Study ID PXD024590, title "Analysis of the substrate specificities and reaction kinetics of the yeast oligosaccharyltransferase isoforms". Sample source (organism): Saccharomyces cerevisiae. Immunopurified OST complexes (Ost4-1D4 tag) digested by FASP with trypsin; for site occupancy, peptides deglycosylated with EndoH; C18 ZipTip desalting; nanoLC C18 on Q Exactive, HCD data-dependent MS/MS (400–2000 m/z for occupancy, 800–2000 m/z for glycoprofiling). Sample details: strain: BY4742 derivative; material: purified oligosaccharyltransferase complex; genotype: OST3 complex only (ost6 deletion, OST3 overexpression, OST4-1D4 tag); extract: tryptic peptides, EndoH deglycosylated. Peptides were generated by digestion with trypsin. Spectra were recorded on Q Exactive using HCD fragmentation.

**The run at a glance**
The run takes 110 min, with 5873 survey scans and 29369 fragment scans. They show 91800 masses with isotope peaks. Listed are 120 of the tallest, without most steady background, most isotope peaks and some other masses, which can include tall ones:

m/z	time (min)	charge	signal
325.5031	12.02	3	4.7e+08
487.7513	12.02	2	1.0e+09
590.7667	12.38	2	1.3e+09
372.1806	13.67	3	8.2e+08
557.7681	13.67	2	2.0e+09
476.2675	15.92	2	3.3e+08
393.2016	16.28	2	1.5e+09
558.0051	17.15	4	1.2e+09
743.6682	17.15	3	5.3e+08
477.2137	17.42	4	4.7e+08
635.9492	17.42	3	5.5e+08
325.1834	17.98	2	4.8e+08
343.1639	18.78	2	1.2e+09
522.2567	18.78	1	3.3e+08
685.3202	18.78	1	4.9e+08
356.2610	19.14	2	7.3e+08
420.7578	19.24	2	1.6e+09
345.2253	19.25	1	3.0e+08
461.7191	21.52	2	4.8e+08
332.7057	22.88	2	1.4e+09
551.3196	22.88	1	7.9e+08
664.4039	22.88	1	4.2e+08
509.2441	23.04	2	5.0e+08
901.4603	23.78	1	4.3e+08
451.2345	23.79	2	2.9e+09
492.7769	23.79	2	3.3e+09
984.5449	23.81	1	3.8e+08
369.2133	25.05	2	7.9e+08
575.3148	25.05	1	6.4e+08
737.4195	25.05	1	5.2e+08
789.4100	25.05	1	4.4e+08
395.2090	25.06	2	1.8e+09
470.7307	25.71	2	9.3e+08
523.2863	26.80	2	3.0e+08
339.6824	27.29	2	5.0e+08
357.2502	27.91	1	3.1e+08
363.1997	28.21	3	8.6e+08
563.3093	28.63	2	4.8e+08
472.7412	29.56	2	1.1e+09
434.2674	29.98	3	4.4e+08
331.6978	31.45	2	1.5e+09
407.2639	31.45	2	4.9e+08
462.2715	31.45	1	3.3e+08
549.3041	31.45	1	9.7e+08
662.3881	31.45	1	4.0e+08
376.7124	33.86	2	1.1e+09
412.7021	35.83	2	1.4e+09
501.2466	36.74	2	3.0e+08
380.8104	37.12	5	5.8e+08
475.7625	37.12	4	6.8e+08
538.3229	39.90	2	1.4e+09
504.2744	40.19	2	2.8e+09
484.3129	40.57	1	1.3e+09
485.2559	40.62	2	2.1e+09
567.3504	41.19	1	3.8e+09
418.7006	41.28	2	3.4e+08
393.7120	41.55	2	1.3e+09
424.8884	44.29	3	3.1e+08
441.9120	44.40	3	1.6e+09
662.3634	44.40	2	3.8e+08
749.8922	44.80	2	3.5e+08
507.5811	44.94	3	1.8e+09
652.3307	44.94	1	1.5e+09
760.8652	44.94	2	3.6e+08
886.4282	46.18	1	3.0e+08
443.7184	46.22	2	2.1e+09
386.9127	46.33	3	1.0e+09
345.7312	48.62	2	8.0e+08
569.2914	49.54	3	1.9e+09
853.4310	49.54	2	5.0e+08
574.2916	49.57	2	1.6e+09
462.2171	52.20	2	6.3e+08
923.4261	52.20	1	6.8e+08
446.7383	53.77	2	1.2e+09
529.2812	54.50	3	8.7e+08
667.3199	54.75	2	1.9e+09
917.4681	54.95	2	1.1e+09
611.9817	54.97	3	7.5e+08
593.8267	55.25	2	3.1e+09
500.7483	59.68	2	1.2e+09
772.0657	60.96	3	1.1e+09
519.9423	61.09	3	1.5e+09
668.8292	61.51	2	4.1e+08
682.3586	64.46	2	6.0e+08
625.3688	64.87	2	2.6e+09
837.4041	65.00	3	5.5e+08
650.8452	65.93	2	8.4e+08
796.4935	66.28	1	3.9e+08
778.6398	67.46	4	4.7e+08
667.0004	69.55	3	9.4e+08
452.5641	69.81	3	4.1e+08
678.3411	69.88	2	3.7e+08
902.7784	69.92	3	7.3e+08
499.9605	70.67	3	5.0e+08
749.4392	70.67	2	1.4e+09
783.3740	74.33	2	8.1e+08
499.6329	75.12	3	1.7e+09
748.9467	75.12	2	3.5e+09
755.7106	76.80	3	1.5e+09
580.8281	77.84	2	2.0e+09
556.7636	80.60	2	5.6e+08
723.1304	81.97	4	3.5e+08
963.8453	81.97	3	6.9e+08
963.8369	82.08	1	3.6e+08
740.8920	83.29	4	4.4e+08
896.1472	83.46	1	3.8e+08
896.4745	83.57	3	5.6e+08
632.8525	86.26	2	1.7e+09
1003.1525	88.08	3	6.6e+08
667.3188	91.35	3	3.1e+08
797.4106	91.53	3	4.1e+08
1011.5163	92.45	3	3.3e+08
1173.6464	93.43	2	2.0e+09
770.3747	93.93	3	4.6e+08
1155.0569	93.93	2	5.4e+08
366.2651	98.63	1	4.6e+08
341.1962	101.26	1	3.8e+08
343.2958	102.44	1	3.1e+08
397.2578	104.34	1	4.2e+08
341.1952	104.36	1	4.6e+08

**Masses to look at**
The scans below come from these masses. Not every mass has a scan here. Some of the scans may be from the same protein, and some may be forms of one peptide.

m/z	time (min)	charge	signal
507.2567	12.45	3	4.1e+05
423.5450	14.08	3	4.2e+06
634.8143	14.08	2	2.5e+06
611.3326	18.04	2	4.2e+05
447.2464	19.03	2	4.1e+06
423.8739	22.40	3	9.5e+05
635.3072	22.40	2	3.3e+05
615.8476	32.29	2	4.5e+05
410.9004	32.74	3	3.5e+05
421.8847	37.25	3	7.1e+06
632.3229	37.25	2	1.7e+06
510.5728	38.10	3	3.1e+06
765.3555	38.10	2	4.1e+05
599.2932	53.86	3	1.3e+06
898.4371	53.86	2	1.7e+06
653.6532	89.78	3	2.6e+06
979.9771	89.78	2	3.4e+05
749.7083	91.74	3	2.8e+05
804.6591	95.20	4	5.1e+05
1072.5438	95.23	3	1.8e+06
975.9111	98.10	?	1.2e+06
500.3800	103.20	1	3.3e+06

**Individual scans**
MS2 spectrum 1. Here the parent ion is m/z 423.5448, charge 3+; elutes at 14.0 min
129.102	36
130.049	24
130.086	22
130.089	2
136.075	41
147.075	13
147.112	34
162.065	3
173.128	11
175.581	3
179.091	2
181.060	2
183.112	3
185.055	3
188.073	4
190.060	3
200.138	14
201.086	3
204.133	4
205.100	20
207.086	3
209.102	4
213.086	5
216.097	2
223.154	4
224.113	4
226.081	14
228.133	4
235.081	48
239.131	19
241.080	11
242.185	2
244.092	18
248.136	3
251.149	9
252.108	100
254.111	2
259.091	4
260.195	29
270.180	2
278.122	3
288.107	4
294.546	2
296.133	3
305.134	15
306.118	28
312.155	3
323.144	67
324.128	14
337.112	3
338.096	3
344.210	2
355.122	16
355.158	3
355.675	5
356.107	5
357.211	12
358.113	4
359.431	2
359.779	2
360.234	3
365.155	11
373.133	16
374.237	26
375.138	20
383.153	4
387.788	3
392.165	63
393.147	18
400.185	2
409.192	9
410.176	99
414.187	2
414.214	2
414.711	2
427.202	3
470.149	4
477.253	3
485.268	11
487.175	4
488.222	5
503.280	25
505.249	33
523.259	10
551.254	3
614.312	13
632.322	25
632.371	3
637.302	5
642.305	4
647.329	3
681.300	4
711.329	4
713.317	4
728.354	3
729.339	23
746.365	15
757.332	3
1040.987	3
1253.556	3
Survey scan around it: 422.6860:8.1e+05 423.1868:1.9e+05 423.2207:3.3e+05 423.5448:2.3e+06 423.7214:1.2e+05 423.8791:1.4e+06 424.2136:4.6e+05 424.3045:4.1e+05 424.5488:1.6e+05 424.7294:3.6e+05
Hits:
  NHASINEENLK (confidence 0.99)
Fragment annotation: 147.112 -> y1 | 260.195 -> y2 | 374.237 -> y3 | 503.280 -> y4 | 632.322 -> y5 | 746.365 -> y6 | 252.108 -> b2 | 323.144 -> b3 | 410.176 -> b4 | 523.259 -> b5 | 637.302 -> b6 | 129.102 -> y1-H2O | 130.086 -> y1-NH3 | 242.185 -> y2-H2O | 357.211 -> y3-NH3 | 485.268 -> y4-H2O | 614.312 -> y5-H2O | 728.354 -> y6-H2O | 729.339 -> y6-NH3 | 235.081 -> b2-NH3 | 305.134 -> b3-H2O | 306.118 -> b3-NH3 | 392.165 -> b4-H2O | 393.147 -> b4-NH3 | 505.249 -> b5-H2O | 224.113 -> a2 | 200.138 -> int. IN-CO | 209.102 -> int. HA | 216.097 -> int. NE-CO | 226.081 -> int. NE-H2O | 228.133 -> int. IN | 241.080 -> int. EE-H2O | 244.092 -> int. NE | 259.091 -> int. EE | 278.122 -> int. HAS-H2O | 296.133 -> int. HAS | 355.122 -> int. NEE-H2O | 373.133 -> int. NEE | 487.175 -> int. NEEN

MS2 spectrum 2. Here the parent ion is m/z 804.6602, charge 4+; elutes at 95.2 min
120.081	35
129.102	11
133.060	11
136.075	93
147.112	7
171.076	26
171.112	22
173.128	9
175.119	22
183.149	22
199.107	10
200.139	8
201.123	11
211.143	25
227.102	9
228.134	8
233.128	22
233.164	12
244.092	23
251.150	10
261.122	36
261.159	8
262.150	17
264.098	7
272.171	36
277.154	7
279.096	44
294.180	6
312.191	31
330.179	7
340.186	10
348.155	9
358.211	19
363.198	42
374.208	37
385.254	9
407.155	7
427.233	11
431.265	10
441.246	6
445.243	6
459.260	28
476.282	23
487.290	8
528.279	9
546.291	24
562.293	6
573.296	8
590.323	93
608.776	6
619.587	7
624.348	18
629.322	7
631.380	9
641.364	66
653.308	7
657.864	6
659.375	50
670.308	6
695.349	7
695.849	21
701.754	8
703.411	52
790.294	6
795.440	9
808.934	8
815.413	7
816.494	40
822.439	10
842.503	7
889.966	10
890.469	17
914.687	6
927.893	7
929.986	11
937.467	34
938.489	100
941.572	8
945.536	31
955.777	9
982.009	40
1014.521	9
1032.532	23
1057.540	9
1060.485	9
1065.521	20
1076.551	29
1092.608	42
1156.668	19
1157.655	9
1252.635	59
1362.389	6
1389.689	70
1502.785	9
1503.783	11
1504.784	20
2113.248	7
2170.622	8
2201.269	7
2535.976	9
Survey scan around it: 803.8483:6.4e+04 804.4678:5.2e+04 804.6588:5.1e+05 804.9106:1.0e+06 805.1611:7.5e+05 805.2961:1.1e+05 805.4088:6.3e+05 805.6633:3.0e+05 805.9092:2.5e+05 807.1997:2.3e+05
Hits:
  TPLFSIYDQSTSPYLLHC(cam)FELLNLTSR (confidence 0.99)
Fragment annotation: 175.119 -> y1 | 262.150 -> y2 | 363.198 -> y3 | 476.282 -> y4 | 590.323 -> y5 | 703.411 -> y6 | 816.494 -> y7 | 945.536 -> y8 | 1092.608 -> y9 | 1252.635 -> y10 | 1389.689 -> y11 | 695.349 -> y11++ | 1502.785 -> y12 | 889.966 -> y14++ | 938.489 -> y15++ | 982.009 -> y16++ | 1032.532 -> y17++ | 199.107 -> b2 | 312.191 -> b3 | 459.260 -> b4 | 546.291 -> b5 | 659.375 -> b6 | 822.439 -> b7 | 937.467 -> b8 | 1065.521 -> b9 | 573.296 -> y5-NH3 | 929.986 -> y15-NH3++ | 294.180 -> b3-H2O | 441.246 -> b4-H2O | 528.279 -> b5-H2O | 641.364 -> b6-H2O | 171.112 -> a2 | 431.265 -> a4 | 631.380 -> a6 | 173.128 -> int. SI-CO | 183.149 -> int. PL-CO | 200.139 -> int. LN-CO | 201.123 -> int. SI | 211.143 -> int. PL | 228.134 -> int. LN | 233.128 -> int. PY-CO | 233.164 -> int. LF-CO | 244.092 -> int. DQ | 251.150 -> int. LH | 261.122 -> int. PY | 261.159 -> int. LF | 277.154 -> int. IY | 279.096 -> int. YD | 348.155 -> int. SPY | 358.211 -> int. PLF | 374.208 -> int. PYL | 407.155 -> int. YDQ | 445.243 -> int. PLFS | 487.290 -> int. PYLL | 624.348 -> int. PYLLH | 120.081 -> immonium F | 136.075 -> immonium Y | 890.469 -> y14++ isotope | 1503.783 -> y12 isotope | 1504.784 -> y12 2nd isotope

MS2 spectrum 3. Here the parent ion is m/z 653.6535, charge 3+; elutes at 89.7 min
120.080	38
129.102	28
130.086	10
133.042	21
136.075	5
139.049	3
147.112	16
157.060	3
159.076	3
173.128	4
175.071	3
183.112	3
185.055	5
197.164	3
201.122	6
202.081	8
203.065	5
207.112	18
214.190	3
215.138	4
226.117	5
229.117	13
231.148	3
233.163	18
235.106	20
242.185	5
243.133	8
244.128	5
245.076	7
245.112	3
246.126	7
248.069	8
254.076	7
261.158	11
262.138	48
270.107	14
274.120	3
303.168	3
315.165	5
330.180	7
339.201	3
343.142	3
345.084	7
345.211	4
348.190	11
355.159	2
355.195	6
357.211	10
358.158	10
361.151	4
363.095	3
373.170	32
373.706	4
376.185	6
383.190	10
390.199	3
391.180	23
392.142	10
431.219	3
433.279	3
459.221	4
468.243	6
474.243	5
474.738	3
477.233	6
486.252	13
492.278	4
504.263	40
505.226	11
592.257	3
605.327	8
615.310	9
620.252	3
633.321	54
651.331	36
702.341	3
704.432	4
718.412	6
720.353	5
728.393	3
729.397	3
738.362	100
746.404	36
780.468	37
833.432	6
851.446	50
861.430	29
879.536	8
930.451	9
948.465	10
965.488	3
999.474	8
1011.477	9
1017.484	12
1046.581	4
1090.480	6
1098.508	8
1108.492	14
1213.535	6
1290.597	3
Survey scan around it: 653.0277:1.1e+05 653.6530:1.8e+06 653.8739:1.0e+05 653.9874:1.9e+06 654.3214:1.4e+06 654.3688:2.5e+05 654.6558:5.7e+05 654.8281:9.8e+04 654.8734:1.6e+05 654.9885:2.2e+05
Hits:
  KLDEFIDSC(cam)LSFLEDK (confidence 0.99)
Fragment annotation: 147.112 -> y1 | 262.138 -> y2 | 391.180 -> y3 | 504.263 -> y4 | 651.331 -> y5 | 738.362 -> y6 | 851.446 -> y7 | 1011.477 -> y8 | 1098.508 -> y9 | 1213.535 -> y10 | 242.185 -> b2 | 357.211 -> b3 | 486.252 -> b4 | 633.321 -> b5 | 746.404 -> b6 | 373.706 -> b6++ | 861.430 -> b7 | 431.219 -> b7++ | 948.465 -> b8 | 474.738 -> b8++ | 1108.492 -> b9 | 129.102 -> y1-H2O | 130.086 -> y1-NH3 | 244.128 -> y2-H2O | 245.112 -> y2-NH3 | 373.170 -> y3-H2O | 720.353 -> y6-H2O | 833.432 -> y7-H2O | 339.201 -> b3-H2O | 468.243 -> b4-H2O | 615.310 -> b5-H2O | 728.393 -> b6-H2O | 930.451 -> b8-H2O | 1090.480 -> b9-H2O | 1290.597 -> b11-H2O | 214.190 -> a2 | 605.327 -> a5 | 718.412 -> a6 | 173.128 -> int. LS-CO | 175.071 -> int. DS-CO | 183.112 -> int. LS-H2O | 185.055 -> int. DS-H2O | 201.122 -> int. LS | 203.065 -> int. DS | 207.112 -> int. SF-CO | 215.138 -> int. LE-CO | 229.117 -> int. LD | 233.163 -> int. FI-CO | 235.106 -> int. SF | 243.133 -> int. LE | 245.076 -> int. DE | 246.126 -> int. C(cam)L-CO | 248.069 -> int. SC(cam) | 261.158 -> int. FI | 274.120 -> int. C(cam)L | 330.180 -> int. LSF-H2O | 343.142 -> int. SC(cam)L-H2O | 345.084 -> int. DSC(cam)-H2O | 348.190 -> int. LSF | 358.158 -> int. LDE | 361.151 -> int. SC(cam)L | 363.095 -> int. DSC(cam) | 376.185 -> int. FID | 390.199 -> int. EFI | 392.142 -> int. DEF | 477.233 -> int. SFLE | 505.226 -> int. LDEF | 120.080 -> immonium F | 133.042 -> immonium C(cam)

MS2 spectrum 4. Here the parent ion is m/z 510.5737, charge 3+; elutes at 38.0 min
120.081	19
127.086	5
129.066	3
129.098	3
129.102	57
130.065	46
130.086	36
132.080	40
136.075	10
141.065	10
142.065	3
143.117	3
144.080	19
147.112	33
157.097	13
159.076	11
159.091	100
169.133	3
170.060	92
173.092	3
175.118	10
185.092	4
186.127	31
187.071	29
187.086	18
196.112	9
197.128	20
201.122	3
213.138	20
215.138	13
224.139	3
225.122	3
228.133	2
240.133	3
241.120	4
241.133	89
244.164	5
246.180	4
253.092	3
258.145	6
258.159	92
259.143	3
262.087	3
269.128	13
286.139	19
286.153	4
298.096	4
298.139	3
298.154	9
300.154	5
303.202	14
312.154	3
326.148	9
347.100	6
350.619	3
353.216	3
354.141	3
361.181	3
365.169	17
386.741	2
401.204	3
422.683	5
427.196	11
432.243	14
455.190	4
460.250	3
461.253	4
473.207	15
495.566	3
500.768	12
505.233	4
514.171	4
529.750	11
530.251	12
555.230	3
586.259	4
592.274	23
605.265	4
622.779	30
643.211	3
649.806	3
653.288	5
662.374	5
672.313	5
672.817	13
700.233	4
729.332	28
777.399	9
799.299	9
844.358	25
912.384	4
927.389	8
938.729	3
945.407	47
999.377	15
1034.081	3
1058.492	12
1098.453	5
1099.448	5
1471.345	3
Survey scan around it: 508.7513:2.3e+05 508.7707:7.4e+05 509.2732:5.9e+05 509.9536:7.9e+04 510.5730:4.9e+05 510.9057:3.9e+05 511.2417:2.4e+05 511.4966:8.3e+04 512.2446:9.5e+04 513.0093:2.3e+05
Hits:
  WVGEITDHC(cam)EGVK (confidence 0.99)
Fragment annotation: 147.112 -> y1 | 246.180 -> y2 | 303.202 -> y3 | 432.243 -> y4 | 592.274 -> y5 | 729.332 -> y6 | 365.169 -> y6++ | 844.358 -> y7 | 422.683 -> y7++ | 945.407 -> y8 | 473.207 -> y8++ | 1058.492 -> y9 | 529.750 -> y9++ | 622.779 -> y11++ | 672.313 -> y12++ | 286.153 -> b2 | 1098.453 -> b9 | 129.102 -> y1-H2O | 130.086 -> y1-NH3 | 927.389 -> y8-H2O | 258.159 -> a2 | 286.139 -> int. VGE | 300.154 -> int. GEI | 347.100 -> int. C(cam)EG | 354.141 -> int. TDH | 401.204 -> int. GEIT | 514.171 -> int. TDHC(cam) | 159.091 -> immonium W | 530.251 -> y9++ isotope | 1099.448 -> b9 isotope

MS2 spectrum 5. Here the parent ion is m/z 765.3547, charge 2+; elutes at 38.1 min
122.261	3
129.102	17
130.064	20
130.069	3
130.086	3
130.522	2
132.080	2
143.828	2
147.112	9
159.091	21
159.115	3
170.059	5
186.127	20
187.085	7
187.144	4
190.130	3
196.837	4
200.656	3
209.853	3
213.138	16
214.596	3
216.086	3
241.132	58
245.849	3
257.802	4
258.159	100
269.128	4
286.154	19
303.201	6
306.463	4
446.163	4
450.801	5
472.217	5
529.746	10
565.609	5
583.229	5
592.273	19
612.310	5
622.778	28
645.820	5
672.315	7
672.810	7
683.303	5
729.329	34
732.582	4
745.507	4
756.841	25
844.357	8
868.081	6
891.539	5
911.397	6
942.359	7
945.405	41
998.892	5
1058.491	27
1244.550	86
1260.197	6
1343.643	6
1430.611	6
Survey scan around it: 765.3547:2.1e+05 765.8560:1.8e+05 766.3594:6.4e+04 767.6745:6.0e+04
The same neutral mass as scan 4, in a different charge state and at about the same time. Shared peaks include scan 4's y5, y6, y7, y8, y9, y9++, y11++ and y12++.
Hits:
  WVGEITDHC(cam)EGVK (confidence 0.99)
Fragment annotation: 147.112 -> y1 | 303.201 -> y3 | 592.273 -> y5 | 729.329 -> y6 | 844.357 -> y7 | 945.405 -> y8 | 1058.491 -> y9 | 529.746 -> y9++ | 1244.550 -> y11 | 622.778 -> y11++ | 672.315 -> y12++ | 286.154 -> b2 | 472.217 -> b4 | 129.102 -> y1-H2O | 130.086 -> y1-NH3 | 258.159 -> a2 | 756.841 -> prec-NH3++ | 159.091 -> immonium W

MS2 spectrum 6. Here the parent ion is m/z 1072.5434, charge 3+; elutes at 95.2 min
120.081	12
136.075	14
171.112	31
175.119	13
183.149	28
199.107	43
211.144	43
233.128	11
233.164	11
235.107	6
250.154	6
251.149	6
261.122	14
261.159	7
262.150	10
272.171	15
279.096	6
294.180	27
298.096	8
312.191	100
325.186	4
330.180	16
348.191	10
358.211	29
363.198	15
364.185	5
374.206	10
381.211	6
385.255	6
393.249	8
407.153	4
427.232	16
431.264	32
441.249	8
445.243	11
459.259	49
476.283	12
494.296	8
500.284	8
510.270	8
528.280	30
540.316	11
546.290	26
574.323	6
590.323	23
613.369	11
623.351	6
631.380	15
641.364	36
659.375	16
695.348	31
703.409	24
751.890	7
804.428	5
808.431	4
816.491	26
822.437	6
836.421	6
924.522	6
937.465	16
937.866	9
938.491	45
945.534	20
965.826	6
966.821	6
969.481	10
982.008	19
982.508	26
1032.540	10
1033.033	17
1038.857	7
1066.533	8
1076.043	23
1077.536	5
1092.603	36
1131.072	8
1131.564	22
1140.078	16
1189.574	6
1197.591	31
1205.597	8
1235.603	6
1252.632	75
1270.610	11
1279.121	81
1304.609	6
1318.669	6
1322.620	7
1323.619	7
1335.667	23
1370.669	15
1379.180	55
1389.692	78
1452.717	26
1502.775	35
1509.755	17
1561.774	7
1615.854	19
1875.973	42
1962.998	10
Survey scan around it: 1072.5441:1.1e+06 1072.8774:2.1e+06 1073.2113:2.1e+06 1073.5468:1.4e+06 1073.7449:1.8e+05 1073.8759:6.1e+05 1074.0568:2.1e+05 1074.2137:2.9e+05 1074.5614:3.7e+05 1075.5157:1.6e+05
Same neutral mass as scan 2, at another charge and at about the same time. Recurring here: that scan's y9, y10, y11, y11++, y12, y15++, y16++ and y17++.
Hits:
  TPLFSIYDQSTSPYLLHC(cam)FELLNLTSR (confidence 0.99)
Fragment annotation: 175.119 -> y1 | 262.150 -> y2 | 363.198 -> y3 | 476.283 -> y4 | 590.323 -> y5 | 703.409 -> y6 | 816.491 -> y7 | 945.534 -> y8 | 1092.603 -> y9 | 1252.632 -> y10 | 1389.692 -> y11 | 695.348 -> y11++ | 1502.775 -> y12 | 751.890 -> y12++ | 1615.854 -> y13 | 808.431 -> y13++ | 1875.973 -> y15 | 938.491 -> y15++ | 1962.998 -> y16 | 982.008 -> y16++ | 1032.540 -> y17++ | 1076.043 -> y18++ | 1140.078 -> y19++ | 1197.591 -> y20++ | 1279.121 -> y21++ | 1335.667 -> y22++ | 1379.180 -> y23++ | 1452.717 -> y24++ | 1038.857 -> y26+++ | 199.107 -> b2 | 312.191 -> b3 | 459.259 -> b4 | 546.290 -> b5 | 659.375 -> b6 | 822.437 -> b7 | 937.465 -> b8 | 1370.669 -> b23++ | 1131.072 -> y19-H2O++ | 1131.564 -> y19-NH3++ | 1270.610 -> y21-NH3++ | 294.180 -> b3-H2O | 441.249 -> b4-H2O | 528.280 -> b5-H2O | 641.364 -> b6-H2O | 804.428 -> b7-H2O | 1235.603 -> b11-H2O | 1322.620 -> b12-H2O | 1323.619 -> b12-NH3 | 171.112 -> a2 | 431.264 -> a4 | 631.380 -> a6 | 1066.533 -> prec-H2O+++ | 183.149 -> int. PL-CO | 211.144 -> int. PL | 233.128 -> int. PY-CO | 233.164 -> int. LF-CO | 235.107 -> int. FS | 251.149 -> int. LH | 261.122 -> int. PY | 261.159 -> int. LF | 279.096 -> int. YD | 298.096 -> int. HC(cam) | 330.180 -> int. LFS-H2O | 348.191 -> int. LFS | 358.211 -> int. PLF | 364.185 -> int. SIY | 374.206 -> int. PYL | 407.153 -> int. YDQ | 445.243 -> int. PLFS | 120.081 -> immonium F | 136.075 -> immonium Y | 982.508 -> y16++ isotope | 1033.033 -> y17++ isotope

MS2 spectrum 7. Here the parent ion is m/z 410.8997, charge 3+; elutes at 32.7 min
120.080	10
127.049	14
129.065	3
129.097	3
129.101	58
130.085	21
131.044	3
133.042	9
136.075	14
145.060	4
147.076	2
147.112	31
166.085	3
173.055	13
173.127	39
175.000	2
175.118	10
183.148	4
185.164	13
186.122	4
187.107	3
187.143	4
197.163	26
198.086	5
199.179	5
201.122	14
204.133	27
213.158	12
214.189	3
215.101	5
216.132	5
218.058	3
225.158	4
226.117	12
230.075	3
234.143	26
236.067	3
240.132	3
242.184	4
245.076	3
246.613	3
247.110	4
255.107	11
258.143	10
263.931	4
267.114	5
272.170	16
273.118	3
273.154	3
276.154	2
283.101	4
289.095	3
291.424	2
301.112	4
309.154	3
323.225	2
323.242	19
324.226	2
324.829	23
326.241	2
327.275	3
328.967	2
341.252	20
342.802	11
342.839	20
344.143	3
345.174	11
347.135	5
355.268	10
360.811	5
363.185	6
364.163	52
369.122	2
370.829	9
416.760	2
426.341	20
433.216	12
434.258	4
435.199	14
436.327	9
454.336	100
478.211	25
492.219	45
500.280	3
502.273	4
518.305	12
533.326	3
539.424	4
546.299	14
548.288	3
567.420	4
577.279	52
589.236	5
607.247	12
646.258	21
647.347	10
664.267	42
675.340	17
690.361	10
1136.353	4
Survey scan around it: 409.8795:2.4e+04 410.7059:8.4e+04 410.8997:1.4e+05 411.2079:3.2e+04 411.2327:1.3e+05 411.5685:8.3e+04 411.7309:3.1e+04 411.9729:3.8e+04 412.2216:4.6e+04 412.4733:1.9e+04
Hits:
  KLVIIGDGAC(cam)GK (confidence 0.50)
  KIVILGDGAC(cam)GK (confidence 0.50)
The sequence fits with Ile and with Leu.
Fragment annotation (best match): 147.112 -> y1 | 204.133 -> y2 | 364.163 -> y3 | 435.199 -> y4 | 492.219 -> y5 | 246.613 -> y5++ | 607.247 -> y6 | 664.267 -> y7 | 242.184 -> b2 | 341.252 -> b3 | 454.336 -> b4 | 567.420 -> b5 | 129.101 -> y1-H2O | 130.085 -> y1-NH3 | 186.122 -> y2-H2O | 187.107 -> y2-NH3 | 347.135 -> y3-NH3 | 589.236 -> y6-H2O | 646.258 -> y7-H2O | 225.158 -> b2-NH3 | 323.242 -> b3-H2O | 324.226 -> b3-NH3 | 436.327 -> b4-H2O | 214.189 -> a2 | 426.341 -> a4 | 539.424 -> a5 | 230.075 -> int. GDG | 289.095 -> int. GAC(cam) | 301.112 -> int. GDGA | 326.241 -> int. LVI | 133.042 -> immonium C(cam)

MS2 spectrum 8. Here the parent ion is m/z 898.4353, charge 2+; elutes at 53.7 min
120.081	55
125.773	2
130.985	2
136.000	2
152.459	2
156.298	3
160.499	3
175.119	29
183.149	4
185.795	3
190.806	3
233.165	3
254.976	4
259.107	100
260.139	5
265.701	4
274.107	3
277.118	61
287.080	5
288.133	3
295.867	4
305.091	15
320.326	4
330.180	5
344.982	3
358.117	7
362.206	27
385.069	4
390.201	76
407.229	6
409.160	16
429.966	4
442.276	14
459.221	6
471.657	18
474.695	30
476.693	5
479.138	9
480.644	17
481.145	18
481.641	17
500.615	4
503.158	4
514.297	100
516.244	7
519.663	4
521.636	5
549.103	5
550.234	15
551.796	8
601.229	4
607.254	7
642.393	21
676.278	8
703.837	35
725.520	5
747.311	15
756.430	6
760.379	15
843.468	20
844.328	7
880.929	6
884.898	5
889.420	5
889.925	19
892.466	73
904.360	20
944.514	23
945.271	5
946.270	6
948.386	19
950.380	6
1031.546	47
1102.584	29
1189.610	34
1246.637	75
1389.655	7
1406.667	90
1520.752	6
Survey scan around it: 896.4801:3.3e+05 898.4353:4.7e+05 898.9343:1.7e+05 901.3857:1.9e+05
Hits:
  (ac)-SFLC(cam)GSASTSNKPIER (confidence 0.99)
Fragment annotation: 175.119 -> y1 | 514.297 -> y4 | 642.393 -> y5 | 756.430 -> y6 | 843.468 -> y7 | 944.514 -> y8 | 1031.546 -> y9 | 1102.584 -> y10 | 551.796 -> y10++ | 1189.610 -> y11 | 1246.637 -> y12 | 1406.667 -> y13 | 703.837 -> y13++ | 760.379 -> y14++ | 277.118 -> b2 | 390.201 -> b3 | 550.234 -> b4 | 607.254 -> b5 | 259.107 -> b2-H2O | 676.278 -> b6-H2O | 747.311 -> b7-H2O | 362.206 -> a3 | 889.925 -> prec-NH3++ | 287.080 -> int. C(cam)GS-H2O | 305.091 -> int. C(cam)GS | 120.081 -> immonium F

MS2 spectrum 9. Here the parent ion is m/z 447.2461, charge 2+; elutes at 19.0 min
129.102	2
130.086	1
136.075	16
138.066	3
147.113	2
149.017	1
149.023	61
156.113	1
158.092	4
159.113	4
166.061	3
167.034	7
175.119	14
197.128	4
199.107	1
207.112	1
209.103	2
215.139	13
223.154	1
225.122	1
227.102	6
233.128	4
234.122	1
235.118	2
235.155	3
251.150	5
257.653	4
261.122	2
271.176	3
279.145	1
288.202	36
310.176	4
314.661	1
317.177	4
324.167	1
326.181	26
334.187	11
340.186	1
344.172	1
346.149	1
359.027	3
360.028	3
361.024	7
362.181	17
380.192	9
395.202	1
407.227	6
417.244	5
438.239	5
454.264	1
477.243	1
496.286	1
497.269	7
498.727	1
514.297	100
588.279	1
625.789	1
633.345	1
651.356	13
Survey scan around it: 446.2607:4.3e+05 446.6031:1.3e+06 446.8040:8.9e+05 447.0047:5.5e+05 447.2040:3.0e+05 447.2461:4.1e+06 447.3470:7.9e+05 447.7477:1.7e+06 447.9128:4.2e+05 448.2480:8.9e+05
Hits:
  ELHPELR (confidence 0.99)
Fragment annotation: 175.119 -> y1 | 288.202 -> y2 | 417.244 -> y3 | 514.297 -> y4 | 257.653 -> y4++ | 651.356 -> y5 | 326.181 -> y5++ | 380.192 -> b3 | 477.243 -> b4 | 158.092 -> y1-NH3 | 271.176 -> y2-NH3 | 496.286 -> y4-H2O | 497.269 -> y4-NH3 | 633.345 -> y5-H2O | 317.177 -> y5-H2O++ | 225.122 -> b2-H2O | 362.181 -> b3-H2O | 588.279 -> b5-H2O | 215.139 -> a2 | 438.239 -> prec-H2O++ | 199.107 -> int. PE-CO | 223.154 -> int. LH-CO | 227.102 -> int. PE | 235.118 -> int. HP | 251.150 -> int. LH | 340.186 -> int. PEL

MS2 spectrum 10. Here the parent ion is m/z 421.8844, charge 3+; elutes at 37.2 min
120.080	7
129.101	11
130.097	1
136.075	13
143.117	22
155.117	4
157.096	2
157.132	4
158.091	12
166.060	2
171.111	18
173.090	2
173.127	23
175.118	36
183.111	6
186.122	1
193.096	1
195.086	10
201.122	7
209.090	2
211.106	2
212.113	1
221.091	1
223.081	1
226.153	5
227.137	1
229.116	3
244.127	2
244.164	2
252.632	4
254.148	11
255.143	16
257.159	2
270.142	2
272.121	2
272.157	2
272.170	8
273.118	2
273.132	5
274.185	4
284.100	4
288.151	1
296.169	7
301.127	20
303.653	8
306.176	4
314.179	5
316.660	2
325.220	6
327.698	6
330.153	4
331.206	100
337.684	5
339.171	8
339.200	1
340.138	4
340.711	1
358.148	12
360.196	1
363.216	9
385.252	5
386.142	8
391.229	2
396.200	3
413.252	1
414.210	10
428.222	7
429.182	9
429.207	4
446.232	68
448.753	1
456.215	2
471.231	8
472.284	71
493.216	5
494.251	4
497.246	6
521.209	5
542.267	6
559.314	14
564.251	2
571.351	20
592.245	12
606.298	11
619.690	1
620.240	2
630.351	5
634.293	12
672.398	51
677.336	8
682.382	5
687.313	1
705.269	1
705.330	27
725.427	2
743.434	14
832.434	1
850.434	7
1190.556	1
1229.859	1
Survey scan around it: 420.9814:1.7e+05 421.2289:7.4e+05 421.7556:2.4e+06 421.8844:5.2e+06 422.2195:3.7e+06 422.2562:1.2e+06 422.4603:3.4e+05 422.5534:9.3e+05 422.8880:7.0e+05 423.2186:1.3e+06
Hits:
  IYHGYALDGVR (confidence 0.90)
Fragment annotation: 175.118 -> y1 | 274.185 -> y2 | 331.206 -> y3 | 446.232 -> y4 | 559.314 -> y5 | 630.351 -> y6 | 850.434 -> y8 | 494.251 -> y9++ | 414.210 -> b3 | 471.231 -> b4 | 634.293 -> b5 | 705.330 -> b6 | 158.091 -> y1-NH3 | 257.159 -> y2-NH3 | 314.179 -> y3-NH3 | 428.222 -> y4-H2O | 429.207 -> y4-NH3 | 396.200 -> b3-H2O | 687.313 -> b6-H2O | 606.298 -> a5 | 677.336 -> a6 | 272.121 -> int. DGV | 358.148 -> int. YHG | 429.182 -> int. HGYA | 521.209 -> int. YHGY | 136.075 -> immonium Y

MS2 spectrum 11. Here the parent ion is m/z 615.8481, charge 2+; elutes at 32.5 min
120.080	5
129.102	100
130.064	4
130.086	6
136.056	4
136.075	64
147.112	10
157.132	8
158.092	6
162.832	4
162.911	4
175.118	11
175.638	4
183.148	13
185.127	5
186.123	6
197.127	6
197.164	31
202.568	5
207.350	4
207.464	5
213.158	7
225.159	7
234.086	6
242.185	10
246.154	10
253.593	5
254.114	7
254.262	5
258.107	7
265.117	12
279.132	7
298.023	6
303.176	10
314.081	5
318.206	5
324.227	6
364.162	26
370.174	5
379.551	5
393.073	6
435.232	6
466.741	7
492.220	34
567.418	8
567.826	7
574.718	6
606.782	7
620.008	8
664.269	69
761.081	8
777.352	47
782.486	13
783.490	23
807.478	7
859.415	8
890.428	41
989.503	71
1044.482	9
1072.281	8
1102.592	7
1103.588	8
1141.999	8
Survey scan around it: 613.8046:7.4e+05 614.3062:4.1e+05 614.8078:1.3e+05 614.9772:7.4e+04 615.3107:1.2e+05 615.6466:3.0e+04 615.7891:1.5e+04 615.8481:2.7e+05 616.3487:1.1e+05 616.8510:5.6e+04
Hits:
  KLVIIGDGAC(cam)GK (confidence 0.50)
  KIVILGDGAC(cam)GK (confidence 0.50)
The sequence fits with Ile and with Leu.
Fragment annotation (best match): 147.112 -> y1 | 364.162 -> y3 | 492.220 -> y5 | 664.269 -> y7 | 777.352 -> y8 | 890.428 -> y9 | 989.503 -> y10 | 1102.592 -> y11 | 242.185 -> b2 | 567.418 -> b5 | 129.102 -> y1-H2O | 130.086 -> y1-NH3 | 186.123 -> y2-H2O | 225.159 -> b2-NH3 | 324.227 -> b3-NH3 | 1103.588 -> y11 isotope

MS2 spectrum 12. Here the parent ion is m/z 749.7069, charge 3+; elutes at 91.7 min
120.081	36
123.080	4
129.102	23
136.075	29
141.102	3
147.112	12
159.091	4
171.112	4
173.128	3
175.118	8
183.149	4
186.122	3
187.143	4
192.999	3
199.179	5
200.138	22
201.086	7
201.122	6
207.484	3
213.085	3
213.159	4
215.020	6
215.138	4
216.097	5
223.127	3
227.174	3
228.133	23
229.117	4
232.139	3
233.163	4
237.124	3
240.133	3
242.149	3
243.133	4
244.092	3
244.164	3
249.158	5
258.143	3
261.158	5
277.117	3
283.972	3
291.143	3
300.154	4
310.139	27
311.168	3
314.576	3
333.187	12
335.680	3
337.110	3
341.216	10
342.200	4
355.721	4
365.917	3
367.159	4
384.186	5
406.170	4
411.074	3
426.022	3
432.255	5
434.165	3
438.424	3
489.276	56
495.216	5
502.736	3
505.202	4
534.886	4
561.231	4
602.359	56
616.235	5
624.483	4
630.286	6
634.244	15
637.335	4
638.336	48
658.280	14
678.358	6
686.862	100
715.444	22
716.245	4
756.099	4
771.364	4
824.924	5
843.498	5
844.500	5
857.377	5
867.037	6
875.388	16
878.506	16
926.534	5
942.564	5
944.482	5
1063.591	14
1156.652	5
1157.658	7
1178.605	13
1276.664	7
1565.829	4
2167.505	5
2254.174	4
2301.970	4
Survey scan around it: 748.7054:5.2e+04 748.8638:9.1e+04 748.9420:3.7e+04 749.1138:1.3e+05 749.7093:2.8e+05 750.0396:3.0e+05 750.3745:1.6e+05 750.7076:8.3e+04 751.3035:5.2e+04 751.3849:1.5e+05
Hits:
  DGGGFAELQPPN(deam)GQYILGVTGR (confidence 0.99)
Fragment annotation: 175.118 -> y1 | 232.139 -> y2 | 333.187 -> y3 | 432.255 -> y4 | 489.276 -> y5 | 602.359 -> y6 | 715.444 -> y7 | 878.506 -> y8 | 1063.591 -> y10 | 1178.605 -> y11 | 638.336 -> y12++ | 686.862 -> y13++ | 434.165 -> b5 | 505.202 -> b6 | 634.244 -> b7 | 875.388 -> b9 | 616.235 -> b7-H2O | 857.377 -> b9-H2O | 406.170 -> a5 | 171.112 -> int. LG | 173.128 -> int. VT-CO | 199.179 -> int. IL-CO | 201.086 -> int. AE | 201.122 -> int. VT | 213.085 -> int. PN(deam) | 215.138 -> int. EL-CO | 227.174 -> int. IL | 240.133 -> int. GVT-H2O | 242.149 -> int. LQ | 243.133 -> int. EL | 258.143 -> int. GVT | 310.139 -> int. PPN(deam) | 367.159 -> int. PPN(deam)G | 495.216 -> int. PPN(deam)GQ | 561.231 -> int. PN(deam)GQY | 658.280 -> int. PPN(deam)GQY | 120.081 -> immonium F | 136.075 -> immonium Y

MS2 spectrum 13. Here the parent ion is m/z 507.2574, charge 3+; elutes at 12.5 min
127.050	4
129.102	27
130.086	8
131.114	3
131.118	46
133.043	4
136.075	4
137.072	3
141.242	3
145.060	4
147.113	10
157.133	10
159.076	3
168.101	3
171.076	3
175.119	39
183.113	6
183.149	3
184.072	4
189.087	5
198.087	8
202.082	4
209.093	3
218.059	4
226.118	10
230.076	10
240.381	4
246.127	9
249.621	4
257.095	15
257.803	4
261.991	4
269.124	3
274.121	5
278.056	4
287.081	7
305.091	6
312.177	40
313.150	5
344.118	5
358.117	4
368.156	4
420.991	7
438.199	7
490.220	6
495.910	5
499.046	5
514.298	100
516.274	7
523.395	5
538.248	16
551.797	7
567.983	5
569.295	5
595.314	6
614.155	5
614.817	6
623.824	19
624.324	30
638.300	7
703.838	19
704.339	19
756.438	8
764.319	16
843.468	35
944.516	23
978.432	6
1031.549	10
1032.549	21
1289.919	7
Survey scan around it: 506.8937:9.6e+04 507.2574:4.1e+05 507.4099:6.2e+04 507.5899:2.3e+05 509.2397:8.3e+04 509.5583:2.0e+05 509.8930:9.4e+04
Compared with scan 8, this peptide measures about 276.11 Da lighter. The peaks in common include that scan's y1, y4, y6, y7, y8, y9, y10++ and y13++. Shifted by that mass: that scan's b4 to 274.121 (b2 here).
Hits:
  LC(cam)GSASTSNKPIER (confidence 0.99)
Fragment annotation: 175.119 -> y1 | 514.298 -> y4 | 756.438 -> y6 | 843.468 -> y7 | 944.516 -> y8 | 1031.549 -> y9 | 516.274 -> y9++ | 551.797 -> y10++ | 595.314 -> y11++ | 623.824 -> y12++ | 703.838 -> y13++ | 274.121 -> b2 | 764.319 -> b8 | 614.817 -> y12-H2O++ | 246.127 -> a2 | 127.050 -> int. GS-H2O | 145.060 -> int. GS | 159.076 -> int. SA | 171.076 -> int. ST-H2O | 184.072 -> int. SN-H2O | 189.087 -> int. ST | 202.082 -> int. SN | 218.059 -> int. C(cam)G | 287.081 -> int. C(cam)GS-H2O | 305.091 -> int. C(cam)GS | 133.043 -> immonium C(cam) | 704.339 -> y13++ isotope

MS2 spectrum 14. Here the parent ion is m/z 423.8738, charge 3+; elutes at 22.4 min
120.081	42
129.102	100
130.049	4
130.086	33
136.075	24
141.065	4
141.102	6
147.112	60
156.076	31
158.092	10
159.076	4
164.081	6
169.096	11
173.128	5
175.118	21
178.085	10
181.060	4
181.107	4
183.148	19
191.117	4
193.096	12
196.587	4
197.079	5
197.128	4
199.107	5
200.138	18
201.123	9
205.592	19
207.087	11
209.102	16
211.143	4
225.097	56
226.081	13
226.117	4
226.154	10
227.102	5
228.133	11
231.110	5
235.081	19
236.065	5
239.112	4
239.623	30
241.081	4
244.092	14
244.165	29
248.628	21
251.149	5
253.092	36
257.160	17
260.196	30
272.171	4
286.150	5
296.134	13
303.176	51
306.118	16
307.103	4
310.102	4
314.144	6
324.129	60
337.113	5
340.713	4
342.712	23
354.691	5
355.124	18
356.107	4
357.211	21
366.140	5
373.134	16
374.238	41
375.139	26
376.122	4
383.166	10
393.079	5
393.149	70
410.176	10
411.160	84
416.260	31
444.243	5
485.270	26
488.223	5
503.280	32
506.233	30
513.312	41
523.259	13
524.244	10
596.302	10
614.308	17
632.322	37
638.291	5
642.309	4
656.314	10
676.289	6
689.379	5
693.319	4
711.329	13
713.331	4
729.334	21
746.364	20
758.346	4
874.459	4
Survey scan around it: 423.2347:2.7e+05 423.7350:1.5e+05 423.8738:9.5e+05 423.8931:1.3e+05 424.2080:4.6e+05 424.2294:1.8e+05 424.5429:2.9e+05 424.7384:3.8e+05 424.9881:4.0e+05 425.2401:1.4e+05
Compared with scan 1, this peptide measures about 0.99 Da heavier. The peaks in common include scan 1's y1, y2, y3, y4, y5 and y6. Shifted by that mass: scan 1's b2 to 253.092, b3 to 324.129, b4 to 411.160, b5 to 524.244, b6 to 638.291.
Hits:
  N(deam)HASINEENLK (confidence 0.99)
Fragment annotation: 147.112 -> y1 | 260.196 -> y2 | 374.238 -> y3 | 503.280 -> y4 | 632.322 -> y5 | 746.364 -> y6 | 253.092 -> b2 | 324.129 -> b3 | 411.160 -> b4 | 524.244 -> b5 | 638.291 -> b6 | 129.102 -> y1-H2O | 130.086 -> y1-NH3 | 357.211 -> y3-NH3 | 485.270 -> y4-H2O | 614.308 -> y5-H2O | 729.334 -> y6-NH3 | 235.081 -> b2-H2O | 236.065 -> b2-NH3 | 306.118 -> b3-H2O | 307.103 -> b3-NH3 | 393.149 -> b4-H2O | 197.079 -> b4-H2O++ | 506.233 -> b5-H2O | 225.097 -> a2 | 296.134 -> a3 | 383.166 -> a4 | 141.065 -> int. AS-H2O | 159.076 -> int. AS | 173.128 -> int. SI-CO | 181.107 -> int. HA-CO | 200.138 -> int. IN-CO | 201.123 -> int. SI | 209.102 -> int. HA | 226.081 -> int. NE-H2O | 228.133 -> int. IN | 244.092 -> int. NE | 355.124 -> int. NEE-H2O | 373.134 -> int. NEE

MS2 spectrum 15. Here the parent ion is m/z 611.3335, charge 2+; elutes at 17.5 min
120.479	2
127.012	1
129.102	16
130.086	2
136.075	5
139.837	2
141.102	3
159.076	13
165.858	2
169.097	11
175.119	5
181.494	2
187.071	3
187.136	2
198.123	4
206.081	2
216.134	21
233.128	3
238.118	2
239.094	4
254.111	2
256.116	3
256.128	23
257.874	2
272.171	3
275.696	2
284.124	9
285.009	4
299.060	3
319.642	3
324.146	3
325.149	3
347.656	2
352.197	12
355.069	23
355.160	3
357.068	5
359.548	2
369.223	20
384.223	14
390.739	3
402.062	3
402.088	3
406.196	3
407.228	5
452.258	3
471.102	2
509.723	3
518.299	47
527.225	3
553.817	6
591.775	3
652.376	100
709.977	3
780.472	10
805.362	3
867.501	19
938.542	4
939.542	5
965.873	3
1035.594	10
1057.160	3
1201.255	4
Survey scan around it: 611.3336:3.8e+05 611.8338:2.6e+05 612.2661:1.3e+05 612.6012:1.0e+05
Hits:
  DAPASKPSVPPR (confidence 0.99)
Fragment annotation: 175.119 -> y1 | 272.171 -> y2 | 369.223 -> y3 | 652.376 -> y6 | 780.472 -> y7 | 390.739 -> y7++ | 867.501 -> y8 | 938.542 -> y9 | 1035.594 -> y10 | 518.299 -> y10++ | 553.817 -> y11++ | 187.071 -> b2 | 284.124 -> b3 | 355.160 -> b4 | 352.197 -> y3-NH3 | 159.076 -> a2 | 256.128 -> a3 | 141.102 -> int. AP-CO | 169.097 -> int. AP | 198.123 -> int. SK-H2O | 216.134 -> int. SK | 384.223 -> int. PASK

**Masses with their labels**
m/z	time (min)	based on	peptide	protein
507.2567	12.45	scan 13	LC(cam)GSASTSNKPIER	RHO3
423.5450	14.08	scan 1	NHASINEENLK	YIL108W
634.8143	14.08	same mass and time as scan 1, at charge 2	NHASINEENLK	YIL108W
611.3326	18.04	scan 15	DAPASKPSVPPR	YIL108W
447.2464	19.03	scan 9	ELHPELR	ERG9
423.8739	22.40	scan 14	N(deam)HASINEENLK	YIL108W
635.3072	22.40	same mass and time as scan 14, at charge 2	N(deam)HASINEENLK	YIL108W
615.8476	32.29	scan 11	KLVIIGDGAC(cam)GK (I or L uncertain)	RHO3 (or a close relative)
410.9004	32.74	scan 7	KLVIIGDGAC(cam)GK (I or L uncertain)	RHO3 (or a close relative)
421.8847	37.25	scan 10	IYHGYALDGVR	YIL108W
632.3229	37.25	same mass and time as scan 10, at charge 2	IYHGYALDGVR	YIL108W
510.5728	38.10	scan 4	WVGEITDHC(cam)EGVK	RHO3
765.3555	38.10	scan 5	WVGEITDHC(cam)EGVK	RHO3
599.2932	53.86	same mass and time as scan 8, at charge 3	(ac)-SFLC(cam)GSASTSNKPIER	RHO3
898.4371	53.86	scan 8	(ac)-SFLC(cam)GSASTSNKPIER	RHO3
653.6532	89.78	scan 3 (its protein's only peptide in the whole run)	KLDEFIDSC(cam)LSFLEDK	VOA1 (rests on one peptide)
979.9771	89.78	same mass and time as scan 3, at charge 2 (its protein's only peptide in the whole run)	KLDEFIDSC(cam)LSFLEDK	VOA1 (rests on one peptide)
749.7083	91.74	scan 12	DGGGFAELQPPN(deam)GQYILGVTGR	YIL108W
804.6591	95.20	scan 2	TPLFSIYDQSTSPYLLHC(cam)FELLNLTSR	ERG9
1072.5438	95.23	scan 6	TPLFSIYDQSTSPYLLHC(cam)FELLNLTSR	ERG9
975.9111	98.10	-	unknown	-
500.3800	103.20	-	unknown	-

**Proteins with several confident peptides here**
- Scans 1, 10, 12, 14 and 15: 4 peptides of Putative zinc metalloproteinase YIL108W (YIL108W, P40483). These scans cover residues 552-562, 574-585, 597-607 and 660-681 of its 696 residues.
- Scans 2, 6 and 9: 2 peptides of Squalene synthase ERG9 (ERG9, P29704). These scans cover residues 25-51 and 59-65 of its 444 residues.
- Scans 4, 5, 7, 8, 11 and 13: 4 peptides of GTP-binding protein RHO3 (RHO3, Q00245). These scans cover residues 2-29 and 110-122 of its 231 residues. 1 of the peptides could also come from a close relative.